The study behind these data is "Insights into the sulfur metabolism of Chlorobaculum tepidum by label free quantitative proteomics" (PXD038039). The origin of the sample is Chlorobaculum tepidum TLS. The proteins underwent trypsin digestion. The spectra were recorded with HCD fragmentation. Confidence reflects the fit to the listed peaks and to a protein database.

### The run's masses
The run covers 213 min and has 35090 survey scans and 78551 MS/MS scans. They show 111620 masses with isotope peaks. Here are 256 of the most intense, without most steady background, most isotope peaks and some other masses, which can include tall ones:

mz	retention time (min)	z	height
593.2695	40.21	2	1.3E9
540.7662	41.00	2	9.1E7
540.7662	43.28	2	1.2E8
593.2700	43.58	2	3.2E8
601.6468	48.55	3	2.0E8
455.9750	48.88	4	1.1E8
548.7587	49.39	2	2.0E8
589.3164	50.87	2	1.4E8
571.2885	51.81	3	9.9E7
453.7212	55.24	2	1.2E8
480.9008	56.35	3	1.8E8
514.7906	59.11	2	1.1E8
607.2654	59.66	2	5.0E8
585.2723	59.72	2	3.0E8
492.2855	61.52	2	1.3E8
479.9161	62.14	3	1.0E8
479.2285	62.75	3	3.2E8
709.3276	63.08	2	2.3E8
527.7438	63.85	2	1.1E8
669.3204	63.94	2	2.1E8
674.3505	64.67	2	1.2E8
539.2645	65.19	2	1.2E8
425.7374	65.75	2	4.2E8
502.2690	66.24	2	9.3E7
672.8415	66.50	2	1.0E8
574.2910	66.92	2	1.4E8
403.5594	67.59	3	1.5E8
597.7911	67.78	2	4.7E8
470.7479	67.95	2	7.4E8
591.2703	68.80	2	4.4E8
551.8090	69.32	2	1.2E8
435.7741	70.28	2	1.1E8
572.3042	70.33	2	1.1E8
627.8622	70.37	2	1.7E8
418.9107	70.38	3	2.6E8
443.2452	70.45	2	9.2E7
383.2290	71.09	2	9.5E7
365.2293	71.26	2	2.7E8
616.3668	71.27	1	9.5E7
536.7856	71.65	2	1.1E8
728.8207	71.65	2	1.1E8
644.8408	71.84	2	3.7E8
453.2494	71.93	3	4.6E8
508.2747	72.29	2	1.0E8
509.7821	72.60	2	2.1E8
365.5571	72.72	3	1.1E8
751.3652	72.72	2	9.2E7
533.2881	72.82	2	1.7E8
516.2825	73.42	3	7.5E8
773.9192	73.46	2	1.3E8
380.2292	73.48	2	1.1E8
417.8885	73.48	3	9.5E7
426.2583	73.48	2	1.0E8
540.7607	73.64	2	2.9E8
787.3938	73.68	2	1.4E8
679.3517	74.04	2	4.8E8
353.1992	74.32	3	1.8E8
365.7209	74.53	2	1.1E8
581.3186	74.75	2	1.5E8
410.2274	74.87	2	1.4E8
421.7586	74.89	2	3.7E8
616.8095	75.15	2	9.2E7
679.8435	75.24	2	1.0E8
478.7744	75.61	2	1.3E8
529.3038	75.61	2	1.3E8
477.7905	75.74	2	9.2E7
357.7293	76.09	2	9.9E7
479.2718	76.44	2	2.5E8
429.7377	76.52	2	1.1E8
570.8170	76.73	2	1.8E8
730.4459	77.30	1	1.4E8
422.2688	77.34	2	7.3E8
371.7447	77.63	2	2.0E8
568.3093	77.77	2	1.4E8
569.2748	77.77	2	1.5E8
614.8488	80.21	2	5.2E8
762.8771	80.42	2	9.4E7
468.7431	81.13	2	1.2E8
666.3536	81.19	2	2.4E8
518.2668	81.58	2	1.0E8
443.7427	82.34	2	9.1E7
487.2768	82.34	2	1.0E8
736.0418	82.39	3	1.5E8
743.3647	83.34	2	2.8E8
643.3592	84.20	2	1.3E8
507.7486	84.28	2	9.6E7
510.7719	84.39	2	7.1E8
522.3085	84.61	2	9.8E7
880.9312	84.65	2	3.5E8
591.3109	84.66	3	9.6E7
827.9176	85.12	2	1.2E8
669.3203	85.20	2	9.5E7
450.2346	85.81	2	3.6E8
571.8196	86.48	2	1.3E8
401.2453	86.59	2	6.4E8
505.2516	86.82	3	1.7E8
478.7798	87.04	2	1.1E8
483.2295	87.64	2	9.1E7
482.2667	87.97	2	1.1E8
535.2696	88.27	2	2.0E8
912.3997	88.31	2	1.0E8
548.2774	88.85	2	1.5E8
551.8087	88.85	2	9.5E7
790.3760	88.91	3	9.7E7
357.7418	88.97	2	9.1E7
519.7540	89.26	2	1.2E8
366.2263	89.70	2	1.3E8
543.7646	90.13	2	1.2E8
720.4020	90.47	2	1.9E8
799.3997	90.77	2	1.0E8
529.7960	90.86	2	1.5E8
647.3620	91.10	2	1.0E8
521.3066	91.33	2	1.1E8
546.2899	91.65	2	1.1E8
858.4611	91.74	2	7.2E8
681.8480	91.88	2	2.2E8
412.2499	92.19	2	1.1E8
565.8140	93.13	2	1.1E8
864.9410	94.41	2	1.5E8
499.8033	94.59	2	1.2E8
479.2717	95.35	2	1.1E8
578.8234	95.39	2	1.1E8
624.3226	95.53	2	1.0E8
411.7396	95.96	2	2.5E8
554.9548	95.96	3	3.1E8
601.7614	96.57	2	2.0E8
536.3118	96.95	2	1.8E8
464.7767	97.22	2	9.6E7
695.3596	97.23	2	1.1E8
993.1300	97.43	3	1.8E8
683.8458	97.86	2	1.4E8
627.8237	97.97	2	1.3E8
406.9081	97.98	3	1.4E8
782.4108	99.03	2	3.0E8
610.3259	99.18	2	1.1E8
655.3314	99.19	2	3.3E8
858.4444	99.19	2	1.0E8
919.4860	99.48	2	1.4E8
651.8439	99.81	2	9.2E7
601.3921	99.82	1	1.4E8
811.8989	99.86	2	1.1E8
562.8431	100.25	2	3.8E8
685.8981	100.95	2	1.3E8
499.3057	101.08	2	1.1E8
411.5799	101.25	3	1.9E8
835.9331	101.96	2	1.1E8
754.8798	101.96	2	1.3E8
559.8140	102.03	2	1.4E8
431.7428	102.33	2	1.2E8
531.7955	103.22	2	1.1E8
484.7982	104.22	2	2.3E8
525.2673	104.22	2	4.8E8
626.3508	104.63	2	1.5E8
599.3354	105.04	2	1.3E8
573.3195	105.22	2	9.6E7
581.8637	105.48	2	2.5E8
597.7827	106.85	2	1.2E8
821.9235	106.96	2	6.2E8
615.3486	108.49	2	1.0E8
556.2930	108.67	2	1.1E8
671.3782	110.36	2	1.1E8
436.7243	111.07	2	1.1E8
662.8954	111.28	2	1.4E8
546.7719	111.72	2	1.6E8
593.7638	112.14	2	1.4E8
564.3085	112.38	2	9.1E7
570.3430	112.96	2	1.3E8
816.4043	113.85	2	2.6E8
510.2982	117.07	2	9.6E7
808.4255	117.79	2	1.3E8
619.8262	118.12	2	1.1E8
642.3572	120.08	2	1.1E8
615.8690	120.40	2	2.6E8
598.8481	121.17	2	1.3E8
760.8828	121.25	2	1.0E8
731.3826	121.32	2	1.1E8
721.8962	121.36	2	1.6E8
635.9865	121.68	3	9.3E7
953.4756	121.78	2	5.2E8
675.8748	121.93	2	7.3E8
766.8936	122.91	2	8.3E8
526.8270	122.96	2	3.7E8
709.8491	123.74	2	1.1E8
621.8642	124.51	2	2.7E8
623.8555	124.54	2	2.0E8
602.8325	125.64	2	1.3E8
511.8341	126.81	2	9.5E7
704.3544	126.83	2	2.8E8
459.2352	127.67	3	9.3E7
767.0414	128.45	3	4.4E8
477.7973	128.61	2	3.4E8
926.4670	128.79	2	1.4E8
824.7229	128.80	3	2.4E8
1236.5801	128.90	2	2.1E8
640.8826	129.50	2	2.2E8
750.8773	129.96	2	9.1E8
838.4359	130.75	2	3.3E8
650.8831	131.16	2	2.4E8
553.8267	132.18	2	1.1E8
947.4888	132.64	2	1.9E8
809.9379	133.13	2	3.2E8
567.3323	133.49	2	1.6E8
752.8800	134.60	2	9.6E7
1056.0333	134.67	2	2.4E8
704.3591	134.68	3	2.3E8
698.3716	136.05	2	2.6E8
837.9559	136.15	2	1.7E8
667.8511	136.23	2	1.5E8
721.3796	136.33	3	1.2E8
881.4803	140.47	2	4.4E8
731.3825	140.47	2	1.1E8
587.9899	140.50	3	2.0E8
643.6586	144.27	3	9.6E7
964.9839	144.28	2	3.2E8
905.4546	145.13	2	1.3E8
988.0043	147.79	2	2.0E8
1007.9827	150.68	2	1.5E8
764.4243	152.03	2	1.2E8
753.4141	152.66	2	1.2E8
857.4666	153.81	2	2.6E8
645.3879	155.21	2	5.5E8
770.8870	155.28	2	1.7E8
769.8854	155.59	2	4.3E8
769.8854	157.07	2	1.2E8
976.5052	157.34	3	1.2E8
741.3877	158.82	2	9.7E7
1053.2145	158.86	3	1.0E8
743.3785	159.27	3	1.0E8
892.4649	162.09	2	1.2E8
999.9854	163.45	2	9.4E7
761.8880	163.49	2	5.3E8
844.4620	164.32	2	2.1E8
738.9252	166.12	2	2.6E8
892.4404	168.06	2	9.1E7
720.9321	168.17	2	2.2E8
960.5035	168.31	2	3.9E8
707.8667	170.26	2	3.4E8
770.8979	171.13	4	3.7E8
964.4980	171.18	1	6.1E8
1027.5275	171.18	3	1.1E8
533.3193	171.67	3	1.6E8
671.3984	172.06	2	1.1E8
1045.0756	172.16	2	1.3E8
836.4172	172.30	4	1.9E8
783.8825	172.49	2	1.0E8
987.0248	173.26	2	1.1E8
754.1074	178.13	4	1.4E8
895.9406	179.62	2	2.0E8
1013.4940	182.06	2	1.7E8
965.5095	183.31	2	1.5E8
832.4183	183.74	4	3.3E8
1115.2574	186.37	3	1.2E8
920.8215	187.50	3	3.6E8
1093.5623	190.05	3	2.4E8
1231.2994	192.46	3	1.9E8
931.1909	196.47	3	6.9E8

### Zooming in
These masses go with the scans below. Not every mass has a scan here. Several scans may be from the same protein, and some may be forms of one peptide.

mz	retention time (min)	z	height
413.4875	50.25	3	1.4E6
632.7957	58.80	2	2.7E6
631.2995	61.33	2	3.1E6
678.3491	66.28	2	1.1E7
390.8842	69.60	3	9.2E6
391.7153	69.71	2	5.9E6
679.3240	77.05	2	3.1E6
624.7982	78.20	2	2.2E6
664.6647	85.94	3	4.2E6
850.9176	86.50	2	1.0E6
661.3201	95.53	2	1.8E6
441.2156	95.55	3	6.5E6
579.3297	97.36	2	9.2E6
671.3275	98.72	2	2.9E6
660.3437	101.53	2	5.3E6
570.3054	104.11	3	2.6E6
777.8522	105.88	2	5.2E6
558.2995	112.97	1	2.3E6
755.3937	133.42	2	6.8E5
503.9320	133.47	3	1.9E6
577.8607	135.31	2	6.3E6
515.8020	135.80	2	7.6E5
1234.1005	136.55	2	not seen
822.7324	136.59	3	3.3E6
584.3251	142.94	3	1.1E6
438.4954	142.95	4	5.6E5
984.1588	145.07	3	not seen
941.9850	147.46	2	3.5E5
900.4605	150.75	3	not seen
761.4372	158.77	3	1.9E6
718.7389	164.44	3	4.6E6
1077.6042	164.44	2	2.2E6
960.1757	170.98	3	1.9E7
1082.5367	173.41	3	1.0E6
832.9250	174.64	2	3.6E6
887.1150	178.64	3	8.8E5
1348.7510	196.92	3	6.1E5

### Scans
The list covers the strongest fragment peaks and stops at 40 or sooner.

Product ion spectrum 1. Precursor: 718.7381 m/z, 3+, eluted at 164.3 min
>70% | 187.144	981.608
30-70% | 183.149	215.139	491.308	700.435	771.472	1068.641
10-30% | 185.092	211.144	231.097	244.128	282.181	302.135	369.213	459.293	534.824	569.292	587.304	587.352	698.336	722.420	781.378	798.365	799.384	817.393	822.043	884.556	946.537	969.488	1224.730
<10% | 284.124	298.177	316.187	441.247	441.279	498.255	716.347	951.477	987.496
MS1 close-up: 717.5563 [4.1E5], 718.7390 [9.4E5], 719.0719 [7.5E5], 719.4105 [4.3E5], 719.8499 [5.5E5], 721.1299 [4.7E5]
Best candidate: TLTEAAETIGVSPLALQQALK (prob. 99%)
Assigned peaks: 459.293 -> y4+, 587.352 -> y5+, 700.435 -> y6+, 771.472 -> y7+, 884.556 -> y8+, 981.608 -> y9+, 491.308 -> y9++, 1068.641 -> y10+, 534.824 -> y10++, 1224.730 -> y12+, 215.139 -> b2+, 316.187 -> b3+, 587.304 -> b6+, 716.347 -> b7+, 817.393 -> b8+, 987.496 -> b10+, 441.279 -> y4-H2O+, 298.177 -> b3-H2O+, 498.255 -> b5-H2O+, 569.292 -> b6-H2O+, 698.336 -> b7-H2O+, 799.384 -> b8-H2O+, 969.488 -> b10-H2O+, 187.144 -> a2+, 183.149 -> internal PL-CO, 185.092 -> internal SP, 211.144 -> internal PL, 231.097 -> internal TE, 244.128 -> internal GVS, 282.181 -> internal PLA, 284.124 -> internal TEA-H2O, 302.135 -> internal TEA, 369.213 -> internal SPLA, 441.247 -> internal ALQQ

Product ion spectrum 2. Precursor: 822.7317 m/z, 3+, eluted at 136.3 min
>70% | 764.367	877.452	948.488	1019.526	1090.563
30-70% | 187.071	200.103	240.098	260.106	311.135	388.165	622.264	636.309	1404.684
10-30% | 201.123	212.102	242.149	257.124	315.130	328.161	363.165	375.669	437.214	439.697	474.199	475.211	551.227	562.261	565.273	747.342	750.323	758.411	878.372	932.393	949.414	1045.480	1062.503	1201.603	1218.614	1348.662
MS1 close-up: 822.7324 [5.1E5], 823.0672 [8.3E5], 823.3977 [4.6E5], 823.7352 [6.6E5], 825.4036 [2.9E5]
Best candidate: MQQYAQQAIGEQAAALQAQFDR (prob. 99%)
Assigned peaks: 437.214 -> y3+, 565.273 -> y4+, 636.309 -> y5+, 764.367 -> y6+, 877.452 -> y7+, 948.488 -> y8+, 1019.526 -> y9+, 1090.563 -> y10+, 1218.614 -> y11+, 1404.684 -> y13+, 260.106 -> b2+, 388.165 -> b3+, 551.227 -> b4+, 622.264 -> b5+, 750.323 -> b6+, 949.414 -> b8+, 1062.503 -> b9+, 747.342 -> y6-NH3+, 1201.603 -> y11-NH3+, 932.393 -> b8-NH3+, 1045.480 -> b9-NH3+, 187.071 -> internal GE, 200.103 -> internal AQ, 242.149 -> internal LQ, 257.124 -> internal QQ, 315.130 -> internal GEQ, 328.161 -> internal AQQ, 363.165 -> internal QYA

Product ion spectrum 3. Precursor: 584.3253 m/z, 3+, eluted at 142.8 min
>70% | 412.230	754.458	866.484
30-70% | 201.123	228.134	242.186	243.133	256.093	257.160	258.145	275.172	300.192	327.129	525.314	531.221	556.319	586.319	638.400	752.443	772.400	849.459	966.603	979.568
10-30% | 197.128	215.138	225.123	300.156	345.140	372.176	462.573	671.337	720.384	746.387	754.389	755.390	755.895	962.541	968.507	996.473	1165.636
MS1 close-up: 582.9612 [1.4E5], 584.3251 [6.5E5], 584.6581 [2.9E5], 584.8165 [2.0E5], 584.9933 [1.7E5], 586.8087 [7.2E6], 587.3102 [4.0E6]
Best candidate: LKADSAWLNNLLHQK (prob. 99%)
Assigned peaks: 275.172 -> y2+, 412.230 -> y3+, 525.314 -> y4+, 638.400 -> y5+, 752.443 -> y6+, 866.484 -> y7+, 979.568 -> y8+, 755.390 -> y13++, 242.186 -> b2+, 258.145 -> b5++, 586.319 -> b6+, 772.400 -> b7+, 257.160 -> y2-H2O+, 849.459 -> y7-NH3+, 962.541 -> y8-NH3+, 746.387 -> y13-H2O++, 754.389 -> b7-H2O+, 228.134 -> internal LN, 345.140 -> internal ADSA, 755.895 -> y13++ M+1

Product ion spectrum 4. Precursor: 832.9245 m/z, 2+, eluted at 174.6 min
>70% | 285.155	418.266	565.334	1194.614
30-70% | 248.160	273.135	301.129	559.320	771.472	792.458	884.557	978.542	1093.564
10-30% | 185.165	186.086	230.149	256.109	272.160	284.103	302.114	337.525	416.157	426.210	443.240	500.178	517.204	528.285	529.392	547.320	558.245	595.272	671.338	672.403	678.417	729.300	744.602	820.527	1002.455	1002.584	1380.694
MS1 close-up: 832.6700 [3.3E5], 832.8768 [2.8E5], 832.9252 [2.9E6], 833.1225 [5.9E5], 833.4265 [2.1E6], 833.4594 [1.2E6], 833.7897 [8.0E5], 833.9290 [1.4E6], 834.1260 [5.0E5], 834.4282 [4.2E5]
Best candidate: VANWTDWNIFGLTK (prob. 99%)
Assigned peaks: 248.160 -> y2+, 418.266 -> y4+, 565.334 -> y5+, 678.417 -> y6+, 792.458 -> y7+, 978.542 -> y8+, 1093.564 -> y9+, 1194.614 -> y10+, 1380.694 -> y11+, 285.155 -> b3+, 230.149 -> y2-H2O+, 547.320 -> y5-H2O+, 186.086 -> internal AN, 272.160 -> internal GLT, 273.135 -> internal NW-CO, 301.129 -> internal NW, 302.114 -> internal DW, 416.157 -> internal DWN, 517.204 -> internal NWTD

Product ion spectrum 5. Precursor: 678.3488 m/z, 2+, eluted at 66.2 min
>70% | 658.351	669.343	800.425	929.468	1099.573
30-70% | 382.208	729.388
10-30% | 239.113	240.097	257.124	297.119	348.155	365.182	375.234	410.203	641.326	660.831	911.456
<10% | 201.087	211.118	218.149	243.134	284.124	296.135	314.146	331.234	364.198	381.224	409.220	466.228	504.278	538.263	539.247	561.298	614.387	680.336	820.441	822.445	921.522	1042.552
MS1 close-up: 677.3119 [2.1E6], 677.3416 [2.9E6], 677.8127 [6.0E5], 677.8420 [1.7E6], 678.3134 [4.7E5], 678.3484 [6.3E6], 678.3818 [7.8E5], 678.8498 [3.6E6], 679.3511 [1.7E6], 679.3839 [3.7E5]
Best candidate: QQGIEAAPGESIR (prob. 99%)
Assigned peaks: 375.234 -> y3+, 504.278 -> y4+, 561.298 -> y5+, 658.351 -> y6+, 729.388 -> y7+, 800.425 -> y8+, 929.468 -> y9+, 1042.552 -> y10+, 1099.573 -> y11+, 257.124 -> b2+, 314.146 -> b3+, 641.326 -> y6-NH3+, 911.456 -> y9-H2O+, 239.113 -> b2-H2O+, 240.097 -> b2-NH3+, 296.135 -> b3-H2O+, 297.119 -> b3-NH3+, 409.220 -> b4-H2O+, 410.203 -> b4-NH3+, 538.263 -> b5-H2O+, 539.247 -> b5-NH3+, 680.336 -> b7-H2O+, 669.343 -> precursor-H2O++, 201.087 -> internal EA, 243.134 -> internal IE, 284.124 -> internal PGE

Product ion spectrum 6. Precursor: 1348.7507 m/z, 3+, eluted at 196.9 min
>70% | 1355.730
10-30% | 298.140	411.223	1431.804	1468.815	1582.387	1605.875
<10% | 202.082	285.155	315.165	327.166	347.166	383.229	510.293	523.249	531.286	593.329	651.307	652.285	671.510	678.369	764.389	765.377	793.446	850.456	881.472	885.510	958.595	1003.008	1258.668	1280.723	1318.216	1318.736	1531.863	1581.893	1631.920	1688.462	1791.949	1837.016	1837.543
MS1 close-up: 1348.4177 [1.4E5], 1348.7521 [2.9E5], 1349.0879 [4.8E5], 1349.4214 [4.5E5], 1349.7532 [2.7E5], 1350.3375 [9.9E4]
Best candidate: GLNSPAELVTSLLLFAVLAAGTLWHLPPFEQIIALGDR via the M+1 peak (prob. 90%)
Assigned peaks: 347.166 -> y3+, 531.286 -> y5+, 885.510 -> y8+, 1258.668 -> y11+, 1355.730 -> y12+, 678.369 -> y12++, 1468.815 -> y13+, 1605.875 -> y14+, 1791.949 -> y15+, 1318.216 -> y24++, 1581.893 -> y29++, 285.155 -> b3+, 881.472 -> b9+, 523.249 -> b6-NH3+, 651.307 -> b7-H2O+, 652.285 -> b7-NH3+, 764.389 -> b8-H2O+, 765.377 -> b8-NH3+, 202.082 -> internal NS, 298.140 -> internal PAE, 315.165 -> internal LNS, 411.223 -> internal PAEL, 510.293 -> internal PAELV, 1582.387 -> y29++ M+1

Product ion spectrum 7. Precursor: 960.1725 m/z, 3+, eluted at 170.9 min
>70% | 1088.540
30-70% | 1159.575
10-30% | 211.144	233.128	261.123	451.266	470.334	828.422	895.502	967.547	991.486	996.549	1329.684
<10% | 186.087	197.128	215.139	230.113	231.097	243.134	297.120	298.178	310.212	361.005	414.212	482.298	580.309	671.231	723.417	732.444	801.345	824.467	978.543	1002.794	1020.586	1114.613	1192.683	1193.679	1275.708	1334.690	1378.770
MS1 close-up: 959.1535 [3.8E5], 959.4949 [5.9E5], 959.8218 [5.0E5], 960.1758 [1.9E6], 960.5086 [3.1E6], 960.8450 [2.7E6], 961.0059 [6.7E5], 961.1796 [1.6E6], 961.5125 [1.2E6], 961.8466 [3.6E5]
Best candidate: ATPLVLHYTPVTQQGLAPYFTEYIR (prob. 99%)
Assigned peaks: 451.266 -> y3+, 580.309 -> y4+, 828.422 -> y6+, 991.486 -> y7+, 1088.540 -> y8+, 1159.575 -> y9+, 1329.684 -> y11+, 482.298 -> b5+, 732.444 -> b7+, 895.502 -> b8+, 996.549 -> b9+, 978.543 -> b9-H2O+, 1275.708 -> b12-H2O+, 186.087 -> internal QG, 197.128 -> internal PV, 211.144 -> internal PL, 230.113 -> internal TQ, 231.097 -> internal TE, 233.128 -> internal PY-CO, 261.123 -> internal PY, 298.178 -> internal TPV, 310.212 -> internal PLV, 414.212 -> internal LHY, 723.417 -> internal PLVLHY, 801.345 -> internal PYFTEY
Probably co-isolated: ELLTEYGFPGDDIPIIK (2+, m/z 960.50): 243.134 -> b2+, 470.334 -> y4+, 967.547 -> y9+, 1114.613 -> y10+, 1334.690 -> y12+

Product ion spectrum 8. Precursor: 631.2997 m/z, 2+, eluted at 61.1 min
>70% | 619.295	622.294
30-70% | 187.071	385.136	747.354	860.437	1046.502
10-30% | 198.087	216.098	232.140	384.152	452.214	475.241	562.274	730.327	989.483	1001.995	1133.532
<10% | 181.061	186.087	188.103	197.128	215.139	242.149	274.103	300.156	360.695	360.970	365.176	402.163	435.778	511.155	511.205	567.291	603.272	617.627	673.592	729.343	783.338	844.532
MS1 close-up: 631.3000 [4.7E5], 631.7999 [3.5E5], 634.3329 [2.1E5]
Best candidate: QSGELQGSGWGR (prob. 99%)
Assigned peaks: 232.140 -> y2+, 475.241 -> y4+, 562.274 -> y5+, 619.295 -> y6+, 747.354 -> y7+, 860.437 -> y8+, 989.483 -> y9+, 1046.502 -> y10+, 1133.532 -> y11+, 216.098 -> b2+, 402.163 -> b4+, 729.343 -> y7-H2O+, 730.327 -> y7-NH3+, 365.176 -> y7-H2O++, 198.087 -> b2-H2O+, 384.152 -> b4-H2O+, 385.136 -> b4-NH3+, 188.103 -> a2+, 622.294 -> precursor-H2O++, 186.087 -> internal QG, 187.071 -> internal GE, 242.149 -> internal LQ, 274.103 -> internal SGE, 300.156 -> internal GEL

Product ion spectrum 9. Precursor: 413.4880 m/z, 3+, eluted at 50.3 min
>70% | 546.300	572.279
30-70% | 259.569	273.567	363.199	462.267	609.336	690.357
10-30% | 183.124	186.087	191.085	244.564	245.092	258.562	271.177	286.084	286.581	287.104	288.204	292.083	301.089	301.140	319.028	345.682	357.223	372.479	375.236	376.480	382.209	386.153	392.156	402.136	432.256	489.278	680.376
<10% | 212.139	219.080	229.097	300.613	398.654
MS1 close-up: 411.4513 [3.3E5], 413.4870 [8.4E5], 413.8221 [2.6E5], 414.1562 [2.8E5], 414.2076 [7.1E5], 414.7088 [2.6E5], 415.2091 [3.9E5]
Best candidate: no confident match

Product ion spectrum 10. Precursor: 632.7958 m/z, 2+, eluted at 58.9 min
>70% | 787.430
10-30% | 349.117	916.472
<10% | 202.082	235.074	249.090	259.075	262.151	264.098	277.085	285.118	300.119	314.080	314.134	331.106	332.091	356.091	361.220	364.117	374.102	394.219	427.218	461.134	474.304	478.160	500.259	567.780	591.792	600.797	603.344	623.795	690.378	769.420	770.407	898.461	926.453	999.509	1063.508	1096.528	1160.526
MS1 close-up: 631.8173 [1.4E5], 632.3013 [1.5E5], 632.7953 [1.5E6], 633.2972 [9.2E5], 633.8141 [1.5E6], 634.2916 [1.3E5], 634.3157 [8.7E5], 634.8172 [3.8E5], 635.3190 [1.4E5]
Best candidate: NSM[+15.9949]EPSELVSR (prob. 99%)
Assigned peaks: 262.151 -> y2+, 361.220 -> y3+, 474.304 -> y4+, 603.344 -> y5+, 690.378 -> y6+, 787.430 -> y7+, 394.219 -> y7++, 916.472 -> y8+, 1063.508 -> y9+, 202.082 -> b2+, 349.117 -> b3+, 478.160 -> b4+, 769.420 -> y7-H2O+, 770.407 -> y7-NH3+, 898.461 -> y8-H2O+, 999.509 -> y9-CH4SO+, 285.118 -> b3-CH4SO+, 331.106 -> b3-H2O+, 332.091 -> b3-NH3+, 461.134 -> b4-NH3+, 600.797 -> precursor-CH4SO++, 623.795 -> precursor-H2O++, 235.074 -> internal SM[+15.9949], 249.090 -> internal M[+15.9949]E-CO, 259.075 -> internal M[+15.9949]E-H2O, 277.085 -> internal M[+15.9949]E, 314.134 -> internal EPS, 364.117 -> internal SM[+15.9949]E, 427.218 -> internal PSEL

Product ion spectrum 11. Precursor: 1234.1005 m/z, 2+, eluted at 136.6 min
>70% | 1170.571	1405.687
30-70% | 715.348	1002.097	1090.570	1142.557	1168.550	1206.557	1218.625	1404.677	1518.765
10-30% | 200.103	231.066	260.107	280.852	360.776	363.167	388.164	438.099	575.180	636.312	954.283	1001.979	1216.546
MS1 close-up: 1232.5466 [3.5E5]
Best candidate: MQQYAQQAIGEQAAALQAQFDR via the M+1 peak (prob. 90%)
Assigned peaks: 636.312 -> y5+, 1090.570 -> y10+, 1218.625 -> y11+, 1404.677 -> y13+, 260.107 -> b2+, 388.164 -> b3+, 363.167 -> internal QYA, 1405.687 -> y13+ M+1

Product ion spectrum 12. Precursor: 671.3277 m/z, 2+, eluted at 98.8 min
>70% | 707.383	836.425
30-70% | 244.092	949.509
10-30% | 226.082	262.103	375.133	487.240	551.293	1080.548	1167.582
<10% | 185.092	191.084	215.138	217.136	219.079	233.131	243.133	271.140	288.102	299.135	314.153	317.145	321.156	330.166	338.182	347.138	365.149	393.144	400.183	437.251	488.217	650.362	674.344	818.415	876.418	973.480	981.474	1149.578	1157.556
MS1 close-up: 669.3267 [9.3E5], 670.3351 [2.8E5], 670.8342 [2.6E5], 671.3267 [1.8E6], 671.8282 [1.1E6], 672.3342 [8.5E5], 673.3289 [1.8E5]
Best candidate: SSSMLEGVNVYR (prob. 99%)
Assigned peaks: 338.182 -> y2+, 437.251 -> y3+, 551.293 -> y4+, 650.362 -> y5+, 707.383 -> y6+, 836.425 -> y7+, 949.509 -> y8+, 1080.548 -> y9+, 1167.582 -> y10+, 262.103 -> b3+, 393.144 -> b4+, 321.156 -> y2-NH3+, 818.415 -> y7-H2O+, 1149.578 -> y10-H2O+, 244.092 -> b3-H2O+, 375.133 -> b4-H2O+, 488.217 -> b5-H2O+, 365.149 -> a4+, 191.084 -> internal SM-CO, 215.138 -> internal LE-CO, 219.079 -> internal SM, 243.133 -> internal LE, 271.140 -> internal GVN, 400.183 -> internal EGVN

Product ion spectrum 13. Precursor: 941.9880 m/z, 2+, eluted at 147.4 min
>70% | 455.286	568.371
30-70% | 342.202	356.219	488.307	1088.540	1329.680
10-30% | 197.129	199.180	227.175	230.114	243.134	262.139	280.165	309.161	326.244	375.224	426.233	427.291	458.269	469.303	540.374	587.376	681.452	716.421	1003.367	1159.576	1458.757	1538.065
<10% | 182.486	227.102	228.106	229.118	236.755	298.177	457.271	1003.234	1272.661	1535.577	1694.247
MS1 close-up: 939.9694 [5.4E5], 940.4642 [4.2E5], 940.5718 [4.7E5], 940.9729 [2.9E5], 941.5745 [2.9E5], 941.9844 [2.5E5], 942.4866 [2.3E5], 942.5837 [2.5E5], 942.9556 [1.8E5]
Relative to scan 7, this peptide measures about 995.53 Da lighter. Shared peaks include scan 7's y8+, y9+ and y11+.
Best candidate: PVTQQGLAPYFTEYIR (prob. 90%)
Assigned peaks: 1088.540 -> y8+, 1159.576 -> y9+, 1272.661 -> y10+, 1329.680 -> y11+, 197.129 -> b2+, 298.177 -> b3+, 426.233 -> b4+, 280.165 -> b3-H2O+

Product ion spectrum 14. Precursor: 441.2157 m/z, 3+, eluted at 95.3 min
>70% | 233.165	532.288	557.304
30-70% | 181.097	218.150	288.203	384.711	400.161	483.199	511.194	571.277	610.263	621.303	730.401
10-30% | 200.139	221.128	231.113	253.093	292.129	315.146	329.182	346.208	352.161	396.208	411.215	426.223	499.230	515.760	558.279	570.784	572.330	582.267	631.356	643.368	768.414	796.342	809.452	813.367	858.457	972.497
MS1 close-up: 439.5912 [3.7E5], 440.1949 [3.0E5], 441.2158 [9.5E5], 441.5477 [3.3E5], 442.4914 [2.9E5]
Best candidate: YQFDHVWQAK (prob. 99%)
Assigned peaks: 218.150 -> y2+, 346.208 -> y3+, 532.288 -> y4+, 631.356 -> y5+, 768.414 -> y6+, 384.711 -> y6++, 515.760 -> y8++, 292.129 -> b2+, 200.139 -> y2-H2O+, 329.182 -> y3-NH3+, 570.784 -> y9-H2O++, 571.277 -> y9-NH3++, 352.161 -> internal DHV, 400.161 -> internal FDH, 499.230 -> internal FDHV
Probably co-isolated: TTFNQSAHIRF (3+, m/z 441.23): 572.330 -> y4+, 643.368 -> y5+, 730.401 -> y6+, 858.457 -> y7+, 972.497 -> y8+

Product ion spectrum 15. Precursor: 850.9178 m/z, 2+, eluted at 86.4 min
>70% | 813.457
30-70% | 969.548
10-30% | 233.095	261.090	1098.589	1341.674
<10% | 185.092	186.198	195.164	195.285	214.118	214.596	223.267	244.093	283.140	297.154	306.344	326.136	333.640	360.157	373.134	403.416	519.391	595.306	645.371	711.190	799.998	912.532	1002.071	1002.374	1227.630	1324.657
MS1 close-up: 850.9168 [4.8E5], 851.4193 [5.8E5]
Best candidate: EMVNEEGVPANTALAR (prob. 99%)
Assigned peaks: 645.371 -> y6+, 813.457 -> y8+, 912.532 -> y9+, 969.548 -> y10+, 1098.589 -> y11+, 1227.630 -> y12+, 1341.674 -> y13+, 261.090 -> b2+, 360.157 -> b3+, 1324.657 -> y13-NH3+, 233.095 -> a2+, 214.118 -> internal VN, 244.093 -> internal NE, 283.140 -> internal PAN, 373.134 -> internal NEE

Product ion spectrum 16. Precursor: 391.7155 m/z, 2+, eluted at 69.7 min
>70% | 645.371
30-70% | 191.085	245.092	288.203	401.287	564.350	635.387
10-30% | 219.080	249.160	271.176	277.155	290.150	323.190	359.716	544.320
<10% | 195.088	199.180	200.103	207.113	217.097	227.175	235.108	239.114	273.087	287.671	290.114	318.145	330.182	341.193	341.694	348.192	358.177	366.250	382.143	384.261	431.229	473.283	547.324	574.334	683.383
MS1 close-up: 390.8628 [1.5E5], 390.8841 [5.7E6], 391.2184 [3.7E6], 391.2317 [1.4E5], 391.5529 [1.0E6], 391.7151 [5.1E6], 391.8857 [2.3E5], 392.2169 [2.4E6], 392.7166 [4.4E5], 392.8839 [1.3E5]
Best candidate: THAQAVR (prob. 40%)
Assigned peaks: 473.283 -> y4+, 544.320 -> y5+, 341.193 -> y6++, 239.114 -> b2+

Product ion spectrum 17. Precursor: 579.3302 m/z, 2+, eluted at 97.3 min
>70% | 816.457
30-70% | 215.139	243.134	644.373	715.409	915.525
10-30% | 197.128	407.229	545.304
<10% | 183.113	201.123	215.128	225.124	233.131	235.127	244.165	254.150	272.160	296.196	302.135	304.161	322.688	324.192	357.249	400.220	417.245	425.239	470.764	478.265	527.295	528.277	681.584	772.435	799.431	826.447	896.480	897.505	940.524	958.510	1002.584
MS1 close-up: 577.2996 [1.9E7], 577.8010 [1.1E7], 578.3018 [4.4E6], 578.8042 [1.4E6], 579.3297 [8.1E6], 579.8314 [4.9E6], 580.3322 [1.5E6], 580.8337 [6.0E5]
Best candidate: ELVTAVQLER (prob. 99%)
Assigned peaks: 304.161 -> y2+, 417.245 -> y3+, 545.304 -> y4+, 644.373 -> y5+, 322.688 -> y5++, 715.409 -> y6+, 816.457 -> y7+, 915.525 -> y8+, 243.134 -> b2+, 400.220 -> y3-NH3+, 527.295 -> y4-H2O+, 528.277 -> y4-NH3+, 799.431 -> y7-NH3+, 225.124 -> b2-H2O+, 324.192 -> b3-H2O+, 425.239 -> b4-H2O+, 215.139 -> a2+, 183.113 -> internal VT-H2O, 201.123 -> internal VT, 254.150 -> internal VTA-H2O, 272.160 -> internal VTA

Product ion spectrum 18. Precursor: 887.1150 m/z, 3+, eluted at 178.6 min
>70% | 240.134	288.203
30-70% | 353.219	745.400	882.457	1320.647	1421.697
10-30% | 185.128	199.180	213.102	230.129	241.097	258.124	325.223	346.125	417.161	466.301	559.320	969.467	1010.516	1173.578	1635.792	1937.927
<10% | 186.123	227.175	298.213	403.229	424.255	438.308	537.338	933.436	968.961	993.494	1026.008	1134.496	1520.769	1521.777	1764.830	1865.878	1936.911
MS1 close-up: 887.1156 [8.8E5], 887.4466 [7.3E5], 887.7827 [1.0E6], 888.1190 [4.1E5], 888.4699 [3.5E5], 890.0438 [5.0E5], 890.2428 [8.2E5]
Best candidate: WAPAALIATEDVTFYQHWGVDLR (prob. 99%)
Assigned peaks: 288.203 -> y2+, 403.229 -> y3+, 559.320 -> y5+, 745.400 -> y6+, 882.457 -> y7+, 1010.516 -> y8+, 1173.578 -> y9+, 1320.647 -> y10+, 1421.697 -> y11+, 1520.769 -> y12+, 1635.792 -> y13+, 1764.830 -> y14+, 1865.878 -> y15+, 933.436 -> y15++, 1936.911 -> y16+, 968.961 -> y16++, 258.124 -> b2+, 993.494 -> y8-NH3+, 230.129 -> a2+, 185.128 -> internal AL, 199.180 -> internal LI-CO, 227.175 -> internal LI, 240.134 -> internal APA, 298.213 -> internal ALI, 346.125 -> internal TED, 353.219 -> internal PAAL, 417.161 -> internal ATED, 466.301 -> internal PAALI, 537.338 -> internal PAALIA, 969.467 -> y16++ M+1, 1521.777 -> y12+ M+1, 1937.927 -> y16+ M+1

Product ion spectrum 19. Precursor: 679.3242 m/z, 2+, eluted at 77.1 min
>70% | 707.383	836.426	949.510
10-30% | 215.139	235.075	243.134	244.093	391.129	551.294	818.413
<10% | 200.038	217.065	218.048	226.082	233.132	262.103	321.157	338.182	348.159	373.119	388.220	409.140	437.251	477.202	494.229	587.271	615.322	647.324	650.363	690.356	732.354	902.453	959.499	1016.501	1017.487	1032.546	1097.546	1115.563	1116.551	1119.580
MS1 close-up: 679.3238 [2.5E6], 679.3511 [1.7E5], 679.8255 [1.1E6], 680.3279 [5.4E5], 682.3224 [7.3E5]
Compared with scan 12, this peptide measures about 15.99 Da heavier. Shared peaks include scan 12's b3+, y2+, y3+, y4+, y5+, y6+, y7+ and y8+. Shifted by that mass: scan 12's b4+ to 409.140.
Best candidate: SSSM[+15.9949]LEGVNVYR (prob. 99%)
Assigned peaks: 338.182 -> y2+, 437.251 -> y3+, 551.294 -> y4+, 650.363 -> y5+, 707.383 -> y6+, 836.426 -> y7+, 949.510 -> y8+, 262.103 -> b3+, 409.140 -> b4+, 321.157 -> y2-NH3+, 690.356 -> y6-NH3+, 818.413 -> y7-H2O+, 1032.546 -> y9-CH4SO+, 1119.580 -> y10-CH4SO+, 244.093 -> b3-H2O+, 391.129 -> b4-H2O+, 587.271 -> b6-CH4SO+, 647.324 -> precursor-CH4SO++, 215.139 -> internal LE-CO, 217.065 -> internal SM[+15.9949]-H2O, 235.075 -> internal SM[+15.9949], 243.134 -> internal LE, 348.159 -> internal SM[+15.9949]L, 477.202 -> internal SM[+15.9949]LE

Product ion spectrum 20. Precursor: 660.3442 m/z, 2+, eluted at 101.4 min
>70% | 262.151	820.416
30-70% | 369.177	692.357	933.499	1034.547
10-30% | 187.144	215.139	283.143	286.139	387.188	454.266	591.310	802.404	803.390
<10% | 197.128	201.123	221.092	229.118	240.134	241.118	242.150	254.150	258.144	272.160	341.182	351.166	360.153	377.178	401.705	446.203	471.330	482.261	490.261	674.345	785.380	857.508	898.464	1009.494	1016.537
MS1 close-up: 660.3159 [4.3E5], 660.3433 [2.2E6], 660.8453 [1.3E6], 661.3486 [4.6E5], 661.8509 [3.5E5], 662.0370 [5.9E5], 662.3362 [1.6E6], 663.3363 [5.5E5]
Best candidate: DGLTIQTTLDSR (prob. 99%)
Assigned peaks: 262.151 -> y2+, 377.178 -> y3+, 490.261 -> y4+, 591.310 -> y5+, 692.357 -> y6+, 820.416 -> y7+, 933.499 -> y8+, 1034.547 -> y9+, 286.139 -> b3+, 387.188 -> b4+, 360.153 -> y3-NH3+, 674.345 -> y6-H2O+, 802.404 -> y7-H2O+, 803.390 -> y7-NH3+, 401.705 -> y7-H2O++, 1016.537 -> y9-H2O+, 369.177 -> b4-H2O+, 482.261 -> b5-H2O+, 258.144 -> a3+, 187.144 -> internal LT-CO, 197.128 -> internal LT-H2O, 201.123 -> internal LD-CO, 215.139 -> internal LT, 229.118 -> internal LD, 242.150 -> internal IQ, 254.150 -> internal GLT-H2O, 272.160 -> internal GLT

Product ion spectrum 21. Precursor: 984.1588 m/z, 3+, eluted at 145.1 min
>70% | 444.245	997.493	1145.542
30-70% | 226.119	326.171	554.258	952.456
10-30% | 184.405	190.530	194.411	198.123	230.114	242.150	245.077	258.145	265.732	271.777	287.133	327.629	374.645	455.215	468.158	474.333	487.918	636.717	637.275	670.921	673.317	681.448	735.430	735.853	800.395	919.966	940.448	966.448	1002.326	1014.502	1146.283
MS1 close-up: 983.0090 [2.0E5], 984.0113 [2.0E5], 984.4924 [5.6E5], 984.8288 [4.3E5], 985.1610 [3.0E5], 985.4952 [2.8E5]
Best candidate: TGGPPVPHAEAMPLDELGALPQVNDPAEK (prob. 60%)
Assigned peaks: 444.245 -> y4+, 673.317 -> y6+, 997.493 -> y9+, 1014.502 -> b11+, 1145.542 -> b12+, 735.853 -> b15++, 258.145 -> y2-H2O+, 242.150 -> internal LGA, 326.171 -> internal PLD, 455.215 -> internal PLDE, 554.258 -> internal PQVND, 637.275 -> internal PHAEAM

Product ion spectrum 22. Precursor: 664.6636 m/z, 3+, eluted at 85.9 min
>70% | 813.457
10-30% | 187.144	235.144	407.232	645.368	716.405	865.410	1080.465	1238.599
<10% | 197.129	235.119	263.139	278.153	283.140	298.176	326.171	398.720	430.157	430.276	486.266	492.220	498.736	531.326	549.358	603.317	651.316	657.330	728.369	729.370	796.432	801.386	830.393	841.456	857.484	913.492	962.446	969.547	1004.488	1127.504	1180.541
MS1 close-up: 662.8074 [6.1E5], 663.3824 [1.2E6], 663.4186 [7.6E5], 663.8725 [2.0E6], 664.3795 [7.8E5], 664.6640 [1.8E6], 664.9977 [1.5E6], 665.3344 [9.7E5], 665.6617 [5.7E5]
Compared with scan 15, the neutral mass is about 291.15 Da heavier. Recurring here: that scan's y6+, y8+ and y10+. Shifted by that mass: scan 15's b3+ to 651.316 (b5+ here).
Best candidate: YKEMVNEEGVPANTALAR (prob. 90%)
Assigned peaks: 430.276 -> y4+, 531.326 -> y5+, 645.368 -> y6+, 716.405 -> y7+, 813.457 -> y8+, 407.232 -> y8++, 969.547 -> y10+, 651.316 -> b5+, 1080.465 -> b9+, 796.432 -> y8-NH3+, 398.720 -> y8-NH3++, 865.410 -> b16-NH3++, 197.129 -> internal VP, 283.140 -> internal PAN, 430.157 -> internal NEEG
Probably co-isolated: TITVALAGNPNAGK (2+, m/z 663.87): 486.266 -> y5+, 657.330 -> y7+, 728.369 -> y8+, 841.456 -> y9+

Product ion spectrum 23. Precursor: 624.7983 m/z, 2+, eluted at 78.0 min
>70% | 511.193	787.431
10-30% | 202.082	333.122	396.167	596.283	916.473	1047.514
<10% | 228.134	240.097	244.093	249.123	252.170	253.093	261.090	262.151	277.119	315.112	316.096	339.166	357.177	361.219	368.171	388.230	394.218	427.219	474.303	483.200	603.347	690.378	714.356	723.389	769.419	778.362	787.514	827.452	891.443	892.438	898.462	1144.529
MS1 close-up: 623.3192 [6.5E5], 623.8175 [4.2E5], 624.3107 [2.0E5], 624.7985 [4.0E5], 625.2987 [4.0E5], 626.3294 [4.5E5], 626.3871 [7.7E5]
Against scan 10, the neutral mass is about 15.99 Da lighter. The peaks in common include scan 10's y2+, y3+, y4+, y5+, y6+, y7+, y7++ and y8+. Shifted by that mass: scan 10's b3+ to 333.122, y9+ to 1047.514.
Best candidate: NSMEPSELVSR (prob. 99%)
Assigned peaks: 262.151 -> y2+, 361.219 -> y3+, 474.303 -> y4+, 603.347 -> y5+, 690.378 -> y6+, 787.431 -> y7+, 394.218 -> y7++, 916.473 -> y8+, 1047.514 -> y9+, 202.082 -> b2+, 333.122 -> b3+, 769.419 -> y7-H2O+, 898.462 -> y8-H2O+, 315.112 -> b3-H2O+, 316.096 -> b3-NH3+, 261.090 -> internal ME, 427.219 -> internal PSEL

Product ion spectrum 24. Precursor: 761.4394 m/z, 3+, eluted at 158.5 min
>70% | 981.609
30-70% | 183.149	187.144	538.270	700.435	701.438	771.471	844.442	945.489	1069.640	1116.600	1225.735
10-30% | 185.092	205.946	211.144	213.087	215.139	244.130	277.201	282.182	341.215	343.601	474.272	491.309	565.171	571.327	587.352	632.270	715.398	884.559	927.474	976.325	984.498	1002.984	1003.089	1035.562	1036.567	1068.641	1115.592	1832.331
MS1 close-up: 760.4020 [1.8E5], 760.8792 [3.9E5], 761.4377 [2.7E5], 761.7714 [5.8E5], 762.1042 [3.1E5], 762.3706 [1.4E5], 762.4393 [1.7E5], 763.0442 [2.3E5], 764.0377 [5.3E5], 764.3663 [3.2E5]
Relative to scan 1, the neutral mass is about 128.10 Da heavier. The peaks in common include scan 1's y5+, y6+, y7+, y8+, y9+, y9++ and y10+. Shifted by that mass: scan 1's b6+ to 715.398 (b7+ here), b7+ to 844.442 (b8+ here), b8+ to 945.489 (b9+ here), b10+ to 1115.592 (b11+ here).
Best candidate: KTLTEAAETIGVSPLALQQALK (prob. 90%)
Assigned peaks: 587.352 -> y5+, 700.435 -> y6+, 771.471 -> y7+, 884.559 -> y8+, 981.609 -> y9+, 491.309 -> y9++, 1068.641 -> y10+, 715.398 -> b7+, 844.442 -> b8+, 945.489 -> b9+, 1115.592 -> b11+, 927.474 -> b9-H2O+, 244.130 -> internal GVS, 282.182 -> internal PLA

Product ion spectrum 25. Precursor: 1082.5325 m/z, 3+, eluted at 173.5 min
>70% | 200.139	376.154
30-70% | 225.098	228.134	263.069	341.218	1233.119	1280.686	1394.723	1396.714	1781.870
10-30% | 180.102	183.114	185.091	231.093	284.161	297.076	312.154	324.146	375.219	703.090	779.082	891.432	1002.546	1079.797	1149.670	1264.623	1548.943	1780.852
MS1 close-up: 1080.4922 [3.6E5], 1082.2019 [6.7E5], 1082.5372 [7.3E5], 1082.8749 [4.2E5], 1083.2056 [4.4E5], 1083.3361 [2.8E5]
Best candidate: none found

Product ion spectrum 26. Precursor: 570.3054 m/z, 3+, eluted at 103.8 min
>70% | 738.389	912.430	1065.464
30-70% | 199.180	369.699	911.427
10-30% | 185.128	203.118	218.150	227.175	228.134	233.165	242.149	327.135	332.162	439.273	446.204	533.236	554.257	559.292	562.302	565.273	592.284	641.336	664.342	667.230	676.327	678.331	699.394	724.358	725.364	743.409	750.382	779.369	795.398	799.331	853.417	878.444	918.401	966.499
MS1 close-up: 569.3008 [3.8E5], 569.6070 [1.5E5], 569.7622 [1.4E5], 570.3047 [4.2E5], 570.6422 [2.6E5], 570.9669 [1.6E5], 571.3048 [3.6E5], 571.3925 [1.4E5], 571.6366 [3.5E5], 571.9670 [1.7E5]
Best candidate: VQM[+15.9949]ALIALDPSNGHVK (prob. 90%)
Assigned peaks: 641.336 -> y6+, 738.389 -> y7+, 369.699 -> y7++, 853.417 -> y8+, 966.499 -> y9+, 228.134 -> b2+, 446.204 -> b4+, 559.292 -> b5+, 743.409 -> b7+, 332.162 -> internal M[+15.9949]AL, 592.284 -> internal PSNGHV

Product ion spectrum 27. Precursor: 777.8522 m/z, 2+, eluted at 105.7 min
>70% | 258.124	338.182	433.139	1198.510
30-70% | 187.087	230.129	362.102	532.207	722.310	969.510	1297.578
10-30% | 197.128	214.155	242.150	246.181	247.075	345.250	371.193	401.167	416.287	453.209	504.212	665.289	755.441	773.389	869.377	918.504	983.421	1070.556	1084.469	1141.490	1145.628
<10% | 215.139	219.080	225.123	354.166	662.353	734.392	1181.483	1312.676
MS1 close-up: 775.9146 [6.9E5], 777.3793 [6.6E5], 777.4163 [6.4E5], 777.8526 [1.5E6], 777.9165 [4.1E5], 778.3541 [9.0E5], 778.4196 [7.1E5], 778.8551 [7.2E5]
Best candidate: AWVGGTNFGPDDYR (prob. 99%)
Assigned peaks: 338.182 -> y2+, 453.209 -> y3+, 665.289 -> y5+, 722.310 -> y6+, 869.377 -> y7+, 983.421 -> y8+, 1084.469 -> y9+, 1141.490 -> y10+, 1198.510 -> y11+, 1297.578 -> y12+, 258.124 -> b2+, 1181.483 -> y11-NH3+, 230.129 -> a2+

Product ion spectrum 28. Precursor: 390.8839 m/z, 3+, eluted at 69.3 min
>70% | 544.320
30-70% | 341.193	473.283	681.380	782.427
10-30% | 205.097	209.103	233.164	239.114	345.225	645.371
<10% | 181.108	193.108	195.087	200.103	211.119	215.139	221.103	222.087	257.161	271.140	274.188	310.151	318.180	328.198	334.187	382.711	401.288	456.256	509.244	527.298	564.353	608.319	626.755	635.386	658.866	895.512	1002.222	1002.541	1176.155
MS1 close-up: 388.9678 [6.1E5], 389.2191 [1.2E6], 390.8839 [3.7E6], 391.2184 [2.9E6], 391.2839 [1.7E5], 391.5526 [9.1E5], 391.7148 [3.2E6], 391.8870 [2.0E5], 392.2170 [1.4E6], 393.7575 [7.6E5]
Best candidate: AGFITHAQAVR (prob. 99%)
Assigned peaks: 274.188 -> y2+, 345.225 -> y3+, 473.283 -> y4+, 544.320 -> y5+, 681.380 -> y6+, 341.193 -> y6++, 782.427 -> y7+, 895.512 -> y8+, 257.161 -> y2-NH3+, 328.198 -> y3-NH3+, 456.256 -> y4-NH3+, 527.298 -> y5-NH3+, 382.711 -> y7-H2O++, 181.108 -> internal HA-CO, 200.103 -> internal AQ, 205.097 -> internal GF, 209.103 -> internal HA, 211.119 -> internal TH-CO, 215.139 -> internal IT, 221.103 -> internal TH-H2O, 239.114 -> internal TH, 271.140 -> internal AQA, 310.151 -> internal THA, 318.180 -> internal GFI

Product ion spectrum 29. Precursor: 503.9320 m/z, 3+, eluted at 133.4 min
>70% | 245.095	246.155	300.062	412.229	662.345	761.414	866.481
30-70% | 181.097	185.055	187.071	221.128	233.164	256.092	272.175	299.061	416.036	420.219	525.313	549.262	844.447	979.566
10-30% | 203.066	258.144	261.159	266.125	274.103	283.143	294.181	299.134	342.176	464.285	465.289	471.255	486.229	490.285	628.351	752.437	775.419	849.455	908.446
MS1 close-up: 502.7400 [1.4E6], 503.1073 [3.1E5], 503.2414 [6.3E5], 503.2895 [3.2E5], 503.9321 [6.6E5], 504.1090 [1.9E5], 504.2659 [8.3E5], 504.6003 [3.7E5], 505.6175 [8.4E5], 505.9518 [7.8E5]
Relative to scan 3, the neutral mass is about 241.18 Da lighter. The peaks in common include that scan's y3+, y4+, y6+, y7+ and y8+.
Best candidate: ADSAWLNNLLHQK (prob. 99%)
Assigned peaks: 412.229 -> y3+, 525.313 -> y4+, 752.437 -> y6+, 866.481 -> y7+, 979.566 -> y8+, 490.285 -> y8++, 187.071 -> b2+, 274.103 -> b3+, 258.144 -> y2-NH3+, 849.455 -> y7-NH3+, 256.092 -> b3-H2O+, 342.176 -> internal LNN

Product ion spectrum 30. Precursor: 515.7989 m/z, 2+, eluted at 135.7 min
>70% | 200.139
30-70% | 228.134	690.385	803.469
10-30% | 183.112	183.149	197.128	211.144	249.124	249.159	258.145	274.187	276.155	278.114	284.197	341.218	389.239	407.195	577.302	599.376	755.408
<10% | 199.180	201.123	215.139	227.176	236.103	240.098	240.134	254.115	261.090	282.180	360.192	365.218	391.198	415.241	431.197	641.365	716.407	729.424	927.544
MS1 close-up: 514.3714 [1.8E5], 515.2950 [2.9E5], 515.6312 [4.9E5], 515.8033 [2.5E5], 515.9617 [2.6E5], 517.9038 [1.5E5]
Best candidate: NLIIGLMEK (prob. 90%)
Assigned peaks: 276.155 -> y2+, 407.195 -> y3+, 577.302 -> y5+, 690.385 -> y6+, 803.469 -> y7+, 228.134 -> b2+, 341.218 -> b3+, 258.145 -> y2-H2O+, 200.139 -> a2+, 199.180 -> internal LI-CO, 227.176 -> internal LI, 261.090 -> internal ME, 284.197 -> internal IIG, 431.197 -> internal GLME

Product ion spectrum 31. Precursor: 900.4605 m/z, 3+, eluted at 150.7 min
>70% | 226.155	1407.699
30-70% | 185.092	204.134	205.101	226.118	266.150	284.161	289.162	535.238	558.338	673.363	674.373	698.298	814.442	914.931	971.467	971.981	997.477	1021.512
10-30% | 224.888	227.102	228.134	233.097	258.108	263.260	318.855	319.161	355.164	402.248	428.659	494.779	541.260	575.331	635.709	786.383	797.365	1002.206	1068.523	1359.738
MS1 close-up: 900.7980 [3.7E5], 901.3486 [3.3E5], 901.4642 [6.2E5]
Best candidate: GLPSVQELENPKPELASLVYSEDGK (prob. 90%)
Assigned peaks: 204.134 -> y2+, 319.161 -> y3+, 535.238 -> y5+, 698.298 -> y6+, 797.365 -> y7+, 997.477 -> y9+, 1068.523 -> y10+, 1407.699 -> y13+, 266.150 -> internal PSV-H2O, 284.161 -> internal PSV, 541.260 -> internal PSVQE

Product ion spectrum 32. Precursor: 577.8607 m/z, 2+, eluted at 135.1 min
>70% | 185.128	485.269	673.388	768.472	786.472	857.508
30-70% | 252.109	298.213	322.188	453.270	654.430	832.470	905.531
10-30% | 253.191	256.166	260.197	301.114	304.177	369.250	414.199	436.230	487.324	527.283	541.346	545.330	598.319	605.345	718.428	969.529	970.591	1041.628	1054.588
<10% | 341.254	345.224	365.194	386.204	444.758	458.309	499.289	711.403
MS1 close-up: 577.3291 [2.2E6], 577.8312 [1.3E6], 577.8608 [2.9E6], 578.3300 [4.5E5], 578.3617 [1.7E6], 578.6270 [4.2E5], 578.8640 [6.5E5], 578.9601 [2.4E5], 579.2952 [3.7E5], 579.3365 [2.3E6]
Best candidate: LAIALGENIIK (prob. 99%)
Assigned peaks: 260.197 -> y2+, 487.324 -> y4+, 673.388 -> y6+, 786.472 -> y7+, 857.508 -> y8+, 970.591 -> y9+, 1041.628 -> y10+, 185.128 -> b2+, 298.213 -> b3+, 369.250 -> b4+, 341.254 -> a4+, 256.166 -> internal AIA, 301.114 -> internal GEN, 414.199 -> internal LGEN

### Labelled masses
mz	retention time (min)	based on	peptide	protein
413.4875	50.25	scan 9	no label	-
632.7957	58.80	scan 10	NSM[+15.9949]EPSELVSR	Flavinylation-associated cytochrome domain-containing protein (Q8KFP7)
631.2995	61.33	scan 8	QSGELQGSGWGR	Flavinylation-associated cytochrome domain-containing protein (Q8KFP7)
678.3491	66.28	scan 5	QQGIEAAPGESIR	Flavinylation-associated cytochrome domain-containing protein (Q8KFP7)
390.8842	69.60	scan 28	AGFITHAQAVR	ponA
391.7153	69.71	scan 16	THAQAVR (only a guess)	ponA, if the peptide is right
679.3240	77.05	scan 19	SSSM[+15.9949]LEGVNVYR	ponA
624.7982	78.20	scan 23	NSMEPSELVSR	Flavinylation-associated cytochrome domain-containing protein (Q8KFP7)
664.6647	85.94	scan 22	YKEMVNEEGVPANTALAR	ponA
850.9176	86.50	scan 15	EMVNEEGVPANTALAR	ponA
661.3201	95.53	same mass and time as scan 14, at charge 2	YQFDHVWQAK	ponA
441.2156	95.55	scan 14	YQFDHVWQAK	ponA
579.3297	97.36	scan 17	ELVTAVQLER	ponA
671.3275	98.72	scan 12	SSSMLEGVNVYR	ponA
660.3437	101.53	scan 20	DGLTIQTTLDSR	ponA
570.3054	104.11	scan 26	VQM[+15.9949]ALIALDPSNGHVK	ponA
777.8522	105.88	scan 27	AWVGGTNFGPDDYR	ponA
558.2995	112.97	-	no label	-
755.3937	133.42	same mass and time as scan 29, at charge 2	ADSAWLNNLLHQK	ponA
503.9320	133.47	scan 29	ADSAWLNNLLHQK	ponA
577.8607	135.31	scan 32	LAIALGENIIK	ponA
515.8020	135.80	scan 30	NLIIGLMEK	ponA
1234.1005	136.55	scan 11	MQQYAQQAIGEQAAALQAQFDR via the M+1 peak	ponA
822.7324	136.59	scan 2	MQQYAQQAIGEQAAALQAQFDR	ponA
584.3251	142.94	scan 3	LKADSAWLNNLLHQK	ponA
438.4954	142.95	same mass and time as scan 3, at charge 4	LKADSAWLNNLLHQK	ponA
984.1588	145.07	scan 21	TGGPPVPHAEAMPLDELGALPQVNDPAEK (uncertain)	Flavinylation-associated cytochrome domain-containing protein (Q8KFP7), if the peptide is right
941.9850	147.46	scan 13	PVTQQGLAPYFTEYIR	ponA
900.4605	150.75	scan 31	GLPSVQELENPKPELASLVYSEDGK	ponA
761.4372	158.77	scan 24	KTLTEAAETIGVSPLALQQALK	Flavinylation-associated cytochrome domain-containing protein (Q8KFP7)
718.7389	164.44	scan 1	TLTEAAETIGVSPLALQQALK	Flavinylation-associated cytochrome domain-containing protein (Q8KFP7)
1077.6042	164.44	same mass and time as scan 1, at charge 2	TLTEAAETIGVSPLALQQALK	Flavinylation-associated cytochrome domain-containing protein (Q8KFP7)
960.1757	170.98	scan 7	ATPLVLHYTPVTQQGLAPYFTEYIR	ponA
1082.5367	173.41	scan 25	no label	-
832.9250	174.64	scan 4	VANWTDWNIFGLTK	Flavinylation-associated cytochrome domain-containing protein (Q8KFP7)
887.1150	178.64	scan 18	WAPAALIATEDVTFYQHWGVDLR	ponA
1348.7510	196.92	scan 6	GLNSPAELVTSLLLFAVLAAGTLWHLPPFEQIIALGDR via the M+1 peak	Flavinylation-associated cytochrome domain-containing protein (Q8KFP7)

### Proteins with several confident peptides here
- Scans 1, 4, 5, 6, 8, 10, 23 and 24: 7 peptides of Flavinylation-associated cytochrome domain-containing protein (CT0275, Q8KFP7). These scans cover residues 39-52, 93-130, 209-255 and 261-271 of its 279 residues. Scan 21 may belong here too.
- Scans 2, 3, 7, 11, 12, 13, 14, 15, 17, 18, 19, 20, 22, 26, 27, 28, 29, 30, 31 and 32: 18 peptides of Penicillin-binding protein 1 (ponA, Q8KFZ4). These scans cover residues 31-55, 76-98, 100-110, 143-152, 223-242, 245-269, 274-319, 338-370 and 373-412 of its 763 residues. Scan 16 may belong here too.